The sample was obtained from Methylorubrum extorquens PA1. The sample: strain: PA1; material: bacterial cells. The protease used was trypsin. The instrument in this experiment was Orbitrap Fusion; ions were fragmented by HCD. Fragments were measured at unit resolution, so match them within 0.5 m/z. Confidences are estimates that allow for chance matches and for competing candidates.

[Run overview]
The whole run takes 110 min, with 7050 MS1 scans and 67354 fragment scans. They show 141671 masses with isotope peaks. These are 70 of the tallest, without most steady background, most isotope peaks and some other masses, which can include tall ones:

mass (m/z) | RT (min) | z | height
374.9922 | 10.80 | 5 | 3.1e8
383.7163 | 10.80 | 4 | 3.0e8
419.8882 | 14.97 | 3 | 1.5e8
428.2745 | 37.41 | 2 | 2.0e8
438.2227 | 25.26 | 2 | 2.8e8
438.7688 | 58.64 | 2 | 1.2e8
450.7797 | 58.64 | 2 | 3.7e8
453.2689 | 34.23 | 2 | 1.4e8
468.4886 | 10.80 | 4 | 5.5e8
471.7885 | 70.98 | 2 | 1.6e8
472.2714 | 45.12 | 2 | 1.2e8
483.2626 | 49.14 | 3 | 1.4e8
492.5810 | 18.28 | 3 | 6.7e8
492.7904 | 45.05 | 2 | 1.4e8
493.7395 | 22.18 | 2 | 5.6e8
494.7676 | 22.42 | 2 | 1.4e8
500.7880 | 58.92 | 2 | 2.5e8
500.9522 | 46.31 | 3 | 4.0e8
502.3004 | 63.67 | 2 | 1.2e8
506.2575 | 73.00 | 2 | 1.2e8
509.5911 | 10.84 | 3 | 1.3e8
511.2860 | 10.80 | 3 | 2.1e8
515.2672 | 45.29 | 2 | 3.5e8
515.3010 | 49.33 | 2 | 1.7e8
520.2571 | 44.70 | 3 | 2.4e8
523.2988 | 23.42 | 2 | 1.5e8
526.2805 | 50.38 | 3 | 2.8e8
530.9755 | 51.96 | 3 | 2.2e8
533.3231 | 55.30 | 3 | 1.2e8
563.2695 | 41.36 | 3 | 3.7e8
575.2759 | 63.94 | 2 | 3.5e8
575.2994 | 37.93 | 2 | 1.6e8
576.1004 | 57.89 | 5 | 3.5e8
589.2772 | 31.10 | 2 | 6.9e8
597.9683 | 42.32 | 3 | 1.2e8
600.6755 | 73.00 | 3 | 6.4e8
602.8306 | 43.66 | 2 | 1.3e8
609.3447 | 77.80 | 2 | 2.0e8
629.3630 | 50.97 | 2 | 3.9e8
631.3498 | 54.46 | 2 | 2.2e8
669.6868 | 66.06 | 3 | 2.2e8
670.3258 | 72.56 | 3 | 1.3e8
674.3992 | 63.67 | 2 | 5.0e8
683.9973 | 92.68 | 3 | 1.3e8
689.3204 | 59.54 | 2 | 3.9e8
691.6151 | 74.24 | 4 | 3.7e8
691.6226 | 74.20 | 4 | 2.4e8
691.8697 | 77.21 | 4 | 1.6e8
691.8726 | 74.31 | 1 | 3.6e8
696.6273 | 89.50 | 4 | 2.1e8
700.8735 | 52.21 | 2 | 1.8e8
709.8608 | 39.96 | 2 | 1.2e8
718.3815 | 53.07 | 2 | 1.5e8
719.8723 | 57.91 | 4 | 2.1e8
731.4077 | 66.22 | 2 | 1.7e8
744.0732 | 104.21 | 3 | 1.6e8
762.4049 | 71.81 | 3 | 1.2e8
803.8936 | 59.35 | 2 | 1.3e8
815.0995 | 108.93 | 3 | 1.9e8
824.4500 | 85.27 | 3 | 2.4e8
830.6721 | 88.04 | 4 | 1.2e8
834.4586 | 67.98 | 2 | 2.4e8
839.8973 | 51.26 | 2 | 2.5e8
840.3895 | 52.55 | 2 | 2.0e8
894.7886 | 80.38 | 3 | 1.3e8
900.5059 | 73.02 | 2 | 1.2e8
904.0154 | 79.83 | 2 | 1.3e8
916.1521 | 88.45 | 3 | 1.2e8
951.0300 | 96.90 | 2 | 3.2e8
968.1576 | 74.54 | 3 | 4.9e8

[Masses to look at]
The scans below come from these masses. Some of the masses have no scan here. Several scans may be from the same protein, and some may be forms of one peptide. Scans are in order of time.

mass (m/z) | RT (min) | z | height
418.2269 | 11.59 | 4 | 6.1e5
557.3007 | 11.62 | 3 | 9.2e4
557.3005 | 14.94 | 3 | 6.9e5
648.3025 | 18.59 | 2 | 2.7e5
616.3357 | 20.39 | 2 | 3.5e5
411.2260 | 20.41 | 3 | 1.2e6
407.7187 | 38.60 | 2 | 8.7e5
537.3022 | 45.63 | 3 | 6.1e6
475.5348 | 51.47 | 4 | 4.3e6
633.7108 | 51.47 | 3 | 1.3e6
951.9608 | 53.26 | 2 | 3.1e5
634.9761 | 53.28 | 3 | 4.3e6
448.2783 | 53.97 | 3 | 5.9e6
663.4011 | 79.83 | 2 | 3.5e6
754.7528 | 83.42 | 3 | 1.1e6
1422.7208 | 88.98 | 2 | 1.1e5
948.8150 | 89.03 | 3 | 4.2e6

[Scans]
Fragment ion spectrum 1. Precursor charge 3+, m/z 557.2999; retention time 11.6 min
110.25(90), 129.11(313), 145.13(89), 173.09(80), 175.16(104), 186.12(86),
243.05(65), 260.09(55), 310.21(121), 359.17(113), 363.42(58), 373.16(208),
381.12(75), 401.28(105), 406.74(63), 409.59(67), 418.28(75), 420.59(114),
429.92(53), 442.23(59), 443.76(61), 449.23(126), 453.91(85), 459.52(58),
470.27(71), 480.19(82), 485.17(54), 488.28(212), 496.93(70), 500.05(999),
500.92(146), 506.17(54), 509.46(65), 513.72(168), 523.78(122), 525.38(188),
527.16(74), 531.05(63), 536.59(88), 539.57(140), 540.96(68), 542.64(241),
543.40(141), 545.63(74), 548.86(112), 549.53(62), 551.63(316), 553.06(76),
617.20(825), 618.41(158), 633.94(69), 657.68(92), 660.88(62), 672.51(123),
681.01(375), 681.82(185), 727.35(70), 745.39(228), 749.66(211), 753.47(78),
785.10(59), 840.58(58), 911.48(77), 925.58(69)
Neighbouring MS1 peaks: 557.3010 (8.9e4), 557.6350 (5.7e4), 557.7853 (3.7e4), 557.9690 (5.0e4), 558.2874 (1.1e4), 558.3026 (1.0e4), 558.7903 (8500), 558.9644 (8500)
Peak identities: 173.09: b2 | 175.16: y1 | 310.21: b3 | 359.17: y3 | 373.16: y6++ or y10+++ | 406.74: b8++ | 429.92: y7++ | 470.27: y4-H2O | 480.19: y8++ | 488.28: y4 | 500.05: y13+++ | 523.78: y14+++ | 527.16: b10++ | 551.63: precursor-H2O+++ | 617.20: y5 | 681.01: y12++ | 727.35: y6-H2O | 745.39: y6 | 749.66: y13++ | 785.10: y14++ | 925.58: b9
Peptide call: TAHKN[Deamidated]GTTLKEEALR, probability 95%

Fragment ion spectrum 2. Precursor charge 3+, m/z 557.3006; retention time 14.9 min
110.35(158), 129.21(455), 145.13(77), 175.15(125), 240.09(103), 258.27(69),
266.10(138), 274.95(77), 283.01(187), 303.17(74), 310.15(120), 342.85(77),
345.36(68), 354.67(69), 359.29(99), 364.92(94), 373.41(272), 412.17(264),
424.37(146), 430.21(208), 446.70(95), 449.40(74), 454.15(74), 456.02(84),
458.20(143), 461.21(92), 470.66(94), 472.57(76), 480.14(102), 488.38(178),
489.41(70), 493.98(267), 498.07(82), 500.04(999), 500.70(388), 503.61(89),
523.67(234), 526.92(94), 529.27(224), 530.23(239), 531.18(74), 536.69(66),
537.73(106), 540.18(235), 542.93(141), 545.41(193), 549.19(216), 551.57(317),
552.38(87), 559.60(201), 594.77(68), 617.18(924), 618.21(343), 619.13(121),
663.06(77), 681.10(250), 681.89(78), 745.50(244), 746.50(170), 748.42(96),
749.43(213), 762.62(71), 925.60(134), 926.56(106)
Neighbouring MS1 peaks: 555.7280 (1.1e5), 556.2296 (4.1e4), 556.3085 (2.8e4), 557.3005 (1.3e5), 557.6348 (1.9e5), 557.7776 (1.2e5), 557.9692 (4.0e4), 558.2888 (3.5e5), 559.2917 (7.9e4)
Same precursor as scan 1, but 3 min later. Shared peaks include scan 1's y1, y3, y4, y6, y7++, y12++, y13++ and y13+++.
Peak identities: 110.35: imm(H) | 145.13: a2 | 175.15: y1 | 310.15: b3 | 359.29: y3 | 373.41: y6++ or y10+++ | 430.21: y7++ | 488.38: y4 | 489.41: y4 M+1 | 500.04: y13+++ | 551.57: precursor-H2O+++ | 559.60: y10++ | 617.18: y11++ or y5 | 681.10: y12++ | 745.50: y6 | 748.42: b14++ | 749.43: y13++ | 925.60: b9
Peptide call: TAHKN[Deamidated]GTTLKEEALR, probability 65%

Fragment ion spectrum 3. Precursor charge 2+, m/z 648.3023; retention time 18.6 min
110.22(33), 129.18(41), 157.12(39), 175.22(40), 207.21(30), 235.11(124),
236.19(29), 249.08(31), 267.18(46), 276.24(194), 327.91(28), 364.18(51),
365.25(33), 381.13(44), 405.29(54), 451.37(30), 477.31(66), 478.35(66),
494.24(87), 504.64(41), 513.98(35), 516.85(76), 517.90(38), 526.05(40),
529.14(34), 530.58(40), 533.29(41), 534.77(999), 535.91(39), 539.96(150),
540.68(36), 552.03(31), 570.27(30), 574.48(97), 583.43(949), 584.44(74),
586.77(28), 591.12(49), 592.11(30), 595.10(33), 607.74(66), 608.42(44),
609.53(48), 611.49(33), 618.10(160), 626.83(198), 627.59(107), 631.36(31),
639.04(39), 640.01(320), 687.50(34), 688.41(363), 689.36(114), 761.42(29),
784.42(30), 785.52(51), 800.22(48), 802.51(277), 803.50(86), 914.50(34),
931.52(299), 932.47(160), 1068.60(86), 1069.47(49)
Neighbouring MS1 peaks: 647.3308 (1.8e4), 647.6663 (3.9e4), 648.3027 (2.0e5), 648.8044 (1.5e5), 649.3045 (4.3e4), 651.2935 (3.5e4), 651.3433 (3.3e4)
Peak identities: 110.22: imm(H) | 157.12: y1-H2O | 175.22: y1 | 276.24: y2 | 365.25: b3 | 405.29: y3 | 494.24: b4 | 534.77: y9++ | 574.48: y10-H2O++ or y5-NH3 | 583.43: y10++ | 608.42: b5 | 688.41: y6 | 689.36: y6 M+1 | 784.42: y7-H2O | 785.52: y7-NH3 | 802.51: y7 | 803.50: y7 M+1 | 914.50: y8-NH3 | 931.52: y8 | 932.47: y8 M+1 | 1068.60: y9 | 1069.47: y9 M+1
Peptide call: [Carbamyl]-SPHENPSVETR, probability 85%

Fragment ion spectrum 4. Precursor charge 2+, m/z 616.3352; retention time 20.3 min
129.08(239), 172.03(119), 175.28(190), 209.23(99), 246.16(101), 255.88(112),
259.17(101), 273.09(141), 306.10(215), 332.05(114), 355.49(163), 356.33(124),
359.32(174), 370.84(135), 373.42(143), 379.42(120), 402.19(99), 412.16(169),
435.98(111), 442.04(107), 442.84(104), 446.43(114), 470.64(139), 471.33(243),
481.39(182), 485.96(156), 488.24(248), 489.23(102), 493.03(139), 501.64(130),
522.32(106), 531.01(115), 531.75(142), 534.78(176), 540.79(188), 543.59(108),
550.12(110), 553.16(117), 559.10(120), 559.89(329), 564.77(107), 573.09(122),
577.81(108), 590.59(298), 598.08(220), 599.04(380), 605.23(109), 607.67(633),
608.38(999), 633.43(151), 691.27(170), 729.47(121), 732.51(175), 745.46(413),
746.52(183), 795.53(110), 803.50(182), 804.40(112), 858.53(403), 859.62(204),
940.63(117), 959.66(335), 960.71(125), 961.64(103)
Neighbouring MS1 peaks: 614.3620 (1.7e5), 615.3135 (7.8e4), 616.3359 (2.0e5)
Against scan 1, this peptide measures about 438.22 Da lighter. The peaks in common include that scan's y1, y3, y4 and y6. Shifted by that mass, divided by the ion's charge: scan 1's y13++ to 531.01 (y9++ here).
Peak identities: 172.03: b2 | 175.28: y1 | 273.09: b3 | 359.32: y3 | 373.42: y6++ | 471.33: y4-NH3 or y8-H2O++ | 488.24: y4 | 489.23: y4 M+1 | 531.01: y9++ | 607.67: precursor-H2O++ | 745.46: y6 | 746.52: y6 M+1 | 858.53: y7 | 859.62: y7 M+1 | 959.66: y8 | 960.71: y8 M+1
Peptide call: NGTTLKEEALR, probability 99%

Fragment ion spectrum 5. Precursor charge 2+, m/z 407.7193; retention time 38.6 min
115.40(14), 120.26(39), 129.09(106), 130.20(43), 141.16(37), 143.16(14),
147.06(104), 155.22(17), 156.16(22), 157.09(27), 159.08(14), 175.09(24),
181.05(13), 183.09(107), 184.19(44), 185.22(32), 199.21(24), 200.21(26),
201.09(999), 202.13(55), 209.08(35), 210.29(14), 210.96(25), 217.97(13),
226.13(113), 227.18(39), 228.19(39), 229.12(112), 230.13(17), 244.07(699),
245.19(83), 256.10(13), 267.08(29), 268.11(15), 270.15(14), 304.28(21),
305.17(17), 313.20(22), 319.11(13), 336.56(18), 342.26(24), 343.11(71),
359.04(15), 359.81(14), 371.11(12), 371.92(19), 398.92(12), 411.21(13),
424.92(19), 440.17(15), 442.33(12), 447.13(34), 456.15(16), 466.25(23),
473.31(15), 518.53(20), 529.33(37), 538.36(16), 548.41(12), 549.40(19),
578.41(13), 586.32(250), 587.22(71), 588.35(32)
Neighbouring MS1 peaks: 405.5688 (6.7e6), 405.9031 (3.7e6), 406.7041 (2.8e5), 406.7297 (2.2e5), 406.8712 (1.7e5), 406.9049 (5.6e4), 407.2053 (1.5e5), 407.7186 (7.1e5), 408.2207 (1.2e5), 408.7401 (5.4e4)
Peak identities: 129.09: y1-H2O | 147.06: y1 | 201.09: a2 | 226.13: y2-H2O | 229.12: b2 | 244.07: y2 | 343.11: b4 | 529.33: y5 | 586.32: y6 | 587.22: y6 M+1
Peptide call: DLGGLDPK, probability 99%

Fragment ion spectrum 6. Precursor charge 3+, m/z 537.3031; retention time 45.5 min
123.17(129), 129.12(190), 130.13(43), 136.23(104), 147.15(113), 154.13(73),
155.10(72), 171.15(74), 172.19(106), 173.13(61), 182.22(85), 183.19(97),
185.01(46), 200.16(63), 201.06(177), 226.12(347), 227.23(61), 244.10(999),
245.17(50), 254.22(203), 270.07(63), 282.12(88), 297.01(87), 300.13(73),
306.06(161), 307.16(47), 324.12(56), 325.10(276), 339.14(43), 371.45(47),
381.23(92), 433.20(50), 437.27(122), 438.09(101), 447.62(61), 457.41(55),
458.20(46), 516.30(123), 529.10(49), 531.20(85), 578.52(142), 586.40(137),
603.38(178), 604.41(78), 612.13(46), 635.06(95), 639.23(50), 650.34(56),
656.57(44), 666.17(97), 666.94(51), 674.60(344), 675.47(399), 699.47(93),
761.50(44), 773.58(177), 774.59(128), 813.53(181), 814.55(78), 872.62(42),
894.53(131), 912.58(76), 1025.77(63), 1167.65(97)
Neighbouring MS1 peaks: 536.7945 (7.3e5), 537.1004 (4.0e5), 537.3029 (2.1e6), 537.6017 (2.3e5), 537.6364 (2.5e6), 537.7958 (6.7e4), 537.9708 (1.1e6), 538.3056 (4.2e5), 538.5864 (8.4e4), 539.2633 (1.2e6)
Against scan 5, this peptide measures about 795.46 Da heavier. Recurring here: that scan's y1, y2 and y6.
Peak identities: 129.12: y1-H2O | 136.23: b3++ | 147.15: y1 | 172.19: a2 | 182.22: b2-H2O | 183.19: b2-NH3 | 200.16: b2 | 226.12: y2-H2O | 244.10: y2 | 254.22: b3-NH3 | 324.12: b4-H2O | 325.10: b4-NH3 | 437.27: b5-H2O | 578.52: y11++ | 586.40: y6 | 635.06: y12++ | 650.34: b7-H2O | 699.47: y7
Peptide call: QAAALVNKDLGGLDPK, probability 99%

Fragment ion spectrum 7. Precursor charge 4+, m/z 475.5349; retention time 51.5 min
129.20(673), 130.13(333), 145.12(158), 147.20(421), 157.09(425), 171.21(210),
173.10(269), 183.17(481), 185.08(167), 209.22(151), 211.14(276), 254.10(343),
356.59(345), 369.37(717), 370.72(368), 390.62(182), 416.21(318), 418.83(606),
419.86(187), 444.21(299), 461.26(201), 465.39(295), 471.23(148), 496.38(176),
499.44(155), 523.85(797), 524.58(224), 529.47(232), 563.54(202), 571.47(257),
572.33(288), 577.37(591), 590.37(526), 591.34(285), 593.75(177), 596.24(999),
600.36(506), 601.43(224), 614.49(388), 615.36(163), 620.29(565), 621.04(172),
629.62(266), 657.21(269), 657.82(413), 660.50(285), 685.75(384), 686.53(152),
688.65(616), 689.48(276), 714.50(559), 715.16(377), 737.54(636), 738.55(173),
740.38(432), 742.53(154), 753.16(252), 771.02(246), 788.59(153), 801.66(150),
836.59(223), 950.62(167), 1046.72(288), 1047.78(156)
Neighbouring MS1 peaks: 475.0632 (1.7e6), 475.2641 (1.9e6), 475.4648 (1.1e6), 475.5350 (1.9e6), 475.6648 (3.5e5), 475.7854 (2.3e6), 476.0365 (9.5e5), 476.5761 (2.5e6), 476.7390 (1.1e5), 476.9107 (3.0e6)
Peak identities: 129.20: y1-H2O | 147.20: y1 | 171.21: b2 | 369.37: y7++ | 416.21: y4 | 471.23: precursor-H2O++++ | 523.85: y10++ | 529.47: y5 | 577.37: y16+++ | 596.24: y17+++ | 600.36: y6 | 601.43: y6 M+1 | 737.54: y7 | 738.55: y7 M+1 | 742.53: b14++ | 771.02: b15++ | 836.59: y8 | 950.62: b9 | 1046.72: y10 | 1047.78: y10 M+1
Peptide call: IGTERQPAPLVHALGIVK, probability 99%

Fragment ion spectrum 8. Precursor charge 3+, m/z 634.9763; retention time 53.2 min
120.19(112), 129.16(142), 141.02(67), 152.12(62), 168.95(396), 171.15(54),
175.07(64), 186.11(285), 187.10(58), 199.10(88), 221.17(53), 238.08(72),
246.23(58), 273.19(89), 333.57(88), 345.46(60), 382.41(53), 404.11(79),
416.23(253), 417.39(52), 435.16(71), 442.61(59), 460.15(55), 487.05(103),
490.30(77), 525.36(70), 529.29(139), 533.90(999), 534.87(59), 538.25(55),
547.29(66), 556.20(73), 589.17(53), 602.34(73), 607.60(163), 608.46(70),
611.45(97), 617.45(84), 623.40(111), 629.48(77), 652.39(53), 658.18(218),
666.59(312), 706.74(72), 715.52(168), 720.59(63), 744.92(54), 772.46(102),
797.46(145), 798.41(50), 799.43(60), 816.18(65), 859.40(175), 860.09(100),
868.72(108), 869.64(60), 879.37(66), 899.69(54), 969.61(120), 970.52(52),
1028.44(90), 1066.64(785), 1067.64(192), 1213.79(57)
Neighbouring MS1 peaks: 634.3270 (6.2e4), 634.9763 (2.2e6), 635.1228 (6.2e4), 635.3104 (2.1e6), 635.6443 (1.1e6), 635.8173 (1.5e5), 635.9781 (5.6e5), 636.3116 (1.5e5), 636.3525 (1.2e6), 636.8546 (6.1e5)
Peak identities: 120.19: imm(F) | 175.07: y1 | 186.11: b2 | 246.23: y2 | 273.19: b3 | 416.23: y4 | 417.39: y4 M+1 | 529.29: y5 | 533.90: y10++ | 589.17: b6 | 607.60: y11++ | 658.18: y12++ | 666.59: y6 | 715.52: y13++ | 772.46: y14++ | 797.46: y7 | 798.41: y7 M+1 | 816.18: y15++ | 859.40: y16++ | 868.72: y8 | 869.64: y8 M+1 | 969.61: y9 | 970.52: y9 M+1 | 1066.64: y10 | 1067.64: y10 M+1 | 1213.79: y11
Peptide call: GQSSNDTFPTAMHIAVAR, probability 99%

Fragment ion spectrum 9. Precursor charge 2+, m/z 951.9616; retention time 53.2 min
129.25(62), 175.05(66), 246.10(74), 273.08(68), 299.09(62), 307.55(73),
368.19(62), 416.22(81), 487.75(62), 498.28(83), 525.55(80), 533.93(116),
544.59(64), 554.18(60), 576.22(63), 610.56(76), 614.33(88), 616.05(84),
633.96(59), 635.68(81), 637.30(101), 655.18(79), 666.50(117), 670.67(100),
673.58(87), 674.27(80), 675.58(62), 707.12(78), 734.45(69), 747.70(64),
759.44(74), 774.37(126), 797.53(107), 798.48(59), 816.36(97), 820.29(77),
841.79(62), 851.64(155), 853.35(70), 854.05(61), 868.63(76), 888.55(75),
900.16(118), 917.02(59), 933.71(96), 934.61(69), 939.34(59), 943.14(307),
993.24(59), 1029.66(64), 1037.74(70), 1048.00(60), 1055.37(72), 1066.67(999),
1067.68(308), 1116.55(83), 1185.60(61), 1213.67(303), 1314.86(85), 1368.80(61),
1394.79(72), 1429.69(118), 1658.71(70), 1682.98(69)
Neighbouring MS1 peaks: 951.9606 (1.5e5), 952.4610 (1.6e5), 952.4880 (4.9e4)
The same neutral mass as scan 8, at another charge and at about the same time. The peaks in common include scan 8's y4, y6, y7, y8, y10, y10++, y11 and y15++.
Peak identities: 175.05: y1 | 246.10: y2 | 273.08: b3 | 416.22: y4 | 533.93: y10++ | 666.50: y6 | 797.53: y7 | 798.48: y7 M+1 | 816.36: y15++ | 820.29: b8-NH3 | 851.64: y8-NH3 | 868.63: y8 | 943.14: precursor-H2O++ | 1066.67: y10 | 1067.68: y10 M+1 | 1213.67: y11 | 1314.86: y12 | 1429.69: y13
Peptide call: GQSSNDTFPTAMHIAVAR, probability 99%

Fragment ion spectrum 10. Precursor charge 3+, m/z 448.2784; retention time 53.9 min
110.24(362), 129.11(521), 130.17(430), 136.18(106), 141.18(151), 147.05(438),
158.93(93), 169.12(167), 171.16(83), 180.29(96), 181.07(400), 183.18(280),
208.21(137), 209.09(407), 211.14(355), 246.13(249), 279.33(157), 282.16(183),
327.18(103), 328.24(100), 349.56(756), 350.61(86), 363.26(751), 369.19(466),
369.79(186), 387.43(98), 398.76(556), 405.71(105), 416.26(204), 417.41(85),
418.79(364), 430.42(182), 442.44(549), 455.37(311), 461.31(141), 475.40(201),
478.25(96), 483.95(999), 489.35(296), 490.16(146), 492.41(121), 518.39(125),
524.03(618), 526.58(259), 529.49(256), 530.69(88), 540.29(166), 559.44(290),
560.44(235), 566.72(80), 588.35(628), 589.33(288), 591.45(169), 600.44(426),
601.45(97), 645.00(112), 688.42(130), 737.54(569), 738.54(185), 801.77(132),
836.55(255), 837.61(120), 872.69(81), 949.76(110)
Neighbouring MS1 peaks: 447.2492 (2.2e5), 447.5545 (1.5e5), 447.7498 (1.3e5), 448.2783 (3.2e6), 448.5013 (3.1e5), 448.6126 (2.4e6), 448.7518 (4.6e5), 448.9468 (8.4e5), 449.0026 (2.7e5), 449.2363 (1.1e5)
Relative to scan 7, the neutral mass is about 556.30 Da lighter. Shared peaks include scan 7's y1, y4, y5, y6, y7, y7++, y8 and y10++.
Peak identities: 110.24: imm(H) | 129.11: y1-H2O | 147.05: y1 | 180.29: y3++ | 208.21: b2-H2O | 209.09: b2-NH3 or y4++ | 246.13: y2 | 369.19: y7++ | 416.26: y4 | 418.79: y8++ | 442.44: precursor-H2O+++ | 475.40: y9++ | 483.95: b10-H2O++ | 489.35: b5-H2O | 524.03: y10++ | 529.49: y5 | 559.44: y11++ | 600.44: y6 | 601.45: y6 M+1 | 737.54: y7 | 738.54: y7 M+1 | 836.55: y8 | 837.61: y8 M+1 | 949.76: y9
Peptide call: QPAPLVHALGIVK, probability 99%

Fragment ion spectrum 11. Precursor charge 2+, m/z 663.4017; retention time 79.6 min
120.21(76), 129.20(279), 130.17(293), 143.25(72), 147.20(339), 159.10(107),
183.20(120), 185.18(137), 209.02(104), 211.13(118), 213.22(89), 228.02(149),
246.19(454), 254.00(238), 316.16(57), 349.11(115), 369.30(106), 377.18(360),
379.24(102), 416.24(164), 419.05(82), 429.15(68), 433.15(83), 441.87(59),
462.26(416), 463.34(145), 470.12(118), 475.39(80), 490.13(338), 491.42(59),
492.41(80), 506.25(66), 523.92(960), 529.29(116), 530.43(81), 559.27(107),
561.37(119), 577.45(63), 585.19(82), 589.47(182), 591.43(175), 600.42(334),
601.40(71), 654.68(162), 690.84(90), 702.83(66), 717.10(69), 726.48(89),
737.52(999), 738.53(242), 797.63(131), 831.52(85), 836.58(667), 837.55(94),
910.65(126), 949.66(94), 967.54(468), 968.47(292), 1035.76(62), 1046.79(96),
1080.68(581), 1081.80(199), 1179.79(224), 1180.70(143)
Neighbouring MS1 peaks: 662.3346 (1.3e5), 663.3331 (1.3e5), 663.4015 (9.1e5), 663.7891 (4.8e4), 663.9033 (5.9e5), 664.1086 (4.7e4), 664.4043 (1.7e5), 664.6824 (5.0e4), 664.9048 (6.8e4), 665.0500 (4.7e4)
Compared with scan 10, this peptide measures about 17.02 Da lighter. Recurring here: that scan's y5, y6, y7, y7++, y8, y8++, y9 and y10++.
Peak identities: 129.20: y1-H2O | 130.17: y1-NH3 | 147.20: y1 | 209.02: b2 | 246.19: y2 | 369.30: y7++ | 377.18: b4 | 416.24: y4 | 419.05: y8++ | 462.26: a5 | 490.13: b5 | 523.92: y10++ | 529.29: y5 | 561.37: a6 | 589.47: b6 | 600.42: y6 | 601.40: y6 M+1 | 654.68: precursor-H2O++ | 726.48: b7 | 737.52: y7 | 738.53: y7 M+1 | 836.58: y8 | 837.55: y8 M+1 | 910.65: b9 | 949.66: y9 | 967.54: b10 | 968.47: b10 M+1 | 1046.79: y10 | 1080.68: b11 | 1081.80: b11 M+1 | 1179.79: b12 | 1180.70: b12 M+1
Peptide call: [Gln->pyro-Glu]-QPAPLVHALGIVK, probability 99%

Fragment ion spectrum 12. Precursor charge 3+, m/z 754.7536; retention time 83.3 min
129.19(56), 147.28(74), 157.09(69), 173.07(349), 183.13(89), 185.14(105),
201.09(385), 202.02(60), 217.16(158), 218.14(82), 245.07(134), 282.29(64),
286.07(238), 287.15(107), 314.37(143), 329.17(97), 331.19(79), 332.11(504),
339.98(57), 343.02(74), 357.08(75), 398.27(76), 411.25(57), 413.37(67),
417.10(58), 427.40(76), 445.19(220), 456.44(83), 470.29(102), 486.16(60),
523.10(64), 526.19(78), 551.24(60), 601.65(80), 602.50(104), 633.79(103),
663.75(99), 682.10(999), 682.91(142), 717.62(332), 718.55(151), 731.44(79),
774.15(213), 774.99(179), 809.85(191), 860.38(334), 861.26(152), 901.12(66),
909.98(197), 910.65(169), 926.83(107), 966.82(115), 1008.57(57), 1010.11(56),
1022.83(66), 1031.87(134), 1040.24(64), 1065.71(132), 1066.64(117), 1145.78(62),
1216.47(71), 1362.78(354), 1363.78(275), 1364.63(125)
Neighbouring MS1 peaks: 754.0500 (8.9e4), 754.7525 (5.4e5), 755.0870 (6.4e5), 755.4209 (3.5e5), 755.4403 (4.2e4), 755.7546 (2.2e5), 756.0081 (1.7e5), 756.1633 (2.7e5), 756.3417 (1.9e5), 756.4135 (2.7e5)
Peak identities: 147.28: y1 | 173.07: a2 | 183.13: b2-H2O | 201.09: b2 | 218.14: y2 | 331.19: y3 | 332.11: b3 | 445.19: b4 | 526.19: b5-H2O | 602.50: y6 | 633.79: y12++ | 682.10: y13++ | 717.62: y14++ | 774.15: y15++ | 809.85: y16++ | 860.38: y17++ | 909.98: y18++ | 966.82: b19++ | 1008.57: y9 | 1031.87: y20++ | 1065.71: y10 | 1362.78: y13 | 1363.78: y13 M+1
Peptide call: SLMLVTALAPSIGYDKAAEIAK, probability 99%

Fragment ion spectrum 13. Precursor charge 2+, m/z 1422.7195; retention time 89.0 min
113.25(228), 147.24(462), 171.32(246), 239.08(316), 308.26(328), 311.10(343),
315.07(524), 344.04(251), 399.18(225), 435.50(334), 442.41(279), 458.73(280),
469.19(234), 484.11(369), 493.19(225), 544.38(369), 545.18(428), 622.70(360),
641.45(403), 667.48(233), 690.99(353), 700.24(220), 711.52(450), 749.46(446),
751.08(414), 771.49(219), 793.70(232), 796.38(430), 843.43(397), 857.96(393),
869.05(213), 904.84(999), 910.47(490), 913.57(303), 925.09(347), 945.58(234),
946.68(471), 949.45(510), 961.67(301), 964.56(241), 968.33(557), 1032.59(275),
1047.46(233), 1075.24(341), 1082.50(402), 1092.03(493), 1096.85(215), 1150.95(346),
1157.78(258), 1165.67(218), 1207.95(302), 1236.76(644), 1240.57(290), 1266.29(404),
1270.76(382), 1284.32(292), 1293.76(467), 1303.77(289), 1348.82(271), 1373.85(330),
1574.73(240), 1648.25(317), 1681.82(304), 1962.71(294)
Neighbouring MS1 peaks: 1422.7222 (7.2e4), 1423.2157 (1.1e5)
Peak identities: 239.08: b2 | 544.38: y6 | 771.49: y8 | 913.57: y10 | 945.58: b9-H2O | 1032.59: b10-H2O | 1303.77: y26++ | 1348.82: b13 | 1681.82: y17
Peptide call: THLQDATPVSLGQEFSGYAAQVALGGAR, probability 60%

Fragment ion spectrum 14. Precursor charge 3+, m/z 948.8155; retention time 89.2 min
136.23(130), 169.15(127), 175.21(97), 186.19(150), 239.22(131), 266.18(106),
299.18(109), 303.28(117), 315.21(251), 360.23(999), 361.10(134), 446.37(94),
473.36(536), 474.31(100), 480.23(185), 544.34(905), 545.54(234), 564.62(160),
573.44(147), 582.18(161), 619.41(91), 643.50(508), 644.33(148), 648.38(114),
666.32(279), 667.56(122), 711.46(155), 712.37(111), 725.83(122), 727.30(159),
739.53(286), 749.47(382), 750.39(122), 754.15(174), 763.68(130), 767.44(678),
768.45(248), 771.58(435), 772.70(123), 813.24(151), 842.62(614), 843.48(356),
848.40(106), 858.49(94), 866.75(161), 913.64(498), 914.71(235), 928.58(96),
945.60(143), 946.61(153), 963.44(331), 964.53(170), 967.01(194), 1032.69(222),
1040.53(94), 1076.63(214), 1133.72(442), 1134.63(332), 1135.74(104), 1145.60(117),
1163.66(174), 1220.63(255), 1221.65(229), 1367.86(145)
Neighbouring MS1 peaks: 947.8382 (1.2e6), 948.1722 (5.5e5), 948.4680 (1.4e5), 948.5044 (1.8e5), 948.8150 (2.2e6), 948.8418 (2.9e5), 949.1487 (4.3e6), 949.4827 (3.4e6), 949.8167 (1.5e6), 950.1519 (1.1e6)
Peak identities: 136.23: imm(Y) | 175.21: y1 | 239.22: b2 | 303.28: y3 | 360.23: y4 | 361.10: y4 M+1 | 473.36: y5 | 474.31: y5 M+1 | 480.23: b4 | 544.34: y6 | 545.54: y6 M+1 | 643.50: y7 | 644.33: y7 M+1 | 648.38: b6-H2O | 666.32: b6 | 739.53: b14++ | 767.44: b7 | 768.45: b7 M+1 | 771.58: y8 | 772.70: y8 M+1 | 813.24: y16++ or b15++ | 842.62: y9 | 843.48: y9 M+1 | 913.64: y10 | 914.71: y10 M+1 | 945.60: b9-H2O | 946.61: b9-NH3 | 963.44: b9 | 964.53: b9 M+1 | 1076.63: y11 | 1133.72: y12 | 1134.63: y12 M+1 | 1145.60: b11-H2O | 1163.66: b11 | 1220.63: y13 or b12 | 1367.86: y14
Peptide call: THLQDATPVSLGQEFSGYAAQVALGGAR, probability 99%

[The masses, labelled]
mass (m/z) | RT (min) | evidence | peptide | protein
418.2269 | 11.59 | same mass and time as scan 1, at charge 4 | TAHKN[Deamidated]GTTLKEEALR | fumC
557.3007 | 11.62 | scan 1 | TAHKN[Deamidated]GTTLKEEALR | fumC
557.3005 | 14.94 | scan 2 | TAHKN[Deamidated]GTTLKEEALR (uncertain) | fumC, if the peptide is right
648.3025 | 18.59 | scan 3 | [Carbamyl]-SPHENPSVETR | fumC
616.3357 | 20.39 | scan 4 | NGTTLKEEALR | fumC
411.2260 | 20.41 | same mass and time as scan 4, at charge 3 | NGTTLKEEALR | fumC
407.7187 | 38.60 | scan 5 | DLGGLDPK | fumC
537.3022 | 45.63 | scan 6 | QAAALVNKDLGGLDPK | fumC
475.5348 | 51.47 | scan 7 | IGTERQPAPLVHALGIVK | fumC
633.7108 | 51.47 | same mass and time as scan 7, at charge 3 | IGTERQPAPLVHALGIVK | fumC
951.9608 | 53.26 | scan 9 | GQSSNDTFPTAMHIAVAR | fumC
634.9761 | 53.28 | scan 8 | GQSSNDTFPTAMHIAVAR | fumC
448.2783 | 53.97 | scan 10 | QPAPLVHALGIVK | fumC
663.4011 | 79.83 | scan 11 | [Gln->pyro-Glu]-QPAPLVHALGIVK | fumC
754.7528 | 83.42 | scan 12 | SLMLVTALAPSIGYDKAAEIAK | fumC
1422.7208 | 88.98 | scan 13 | THLQDATPVSLGQEFSGYAAQVALGGAR (uncertain) | fumC, if the peptide is right
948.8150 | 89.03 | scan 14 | THLQDATPVSLGQEFSGYAAQVALGGAR | fumC

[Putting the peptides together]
- Scans 1, 3, 4, 5, 6, 7, 8, 9, 10, 11, 12 and 14: 10 peptides of Fumarate hydratase class II (fumC, B7KQG6, Methylorubrum extorquens). These scans cover residues 2-12, 42-75, 144-161, 194-221 and 412-448 of its 472 residues. Scans 2 and 13 may belong here too.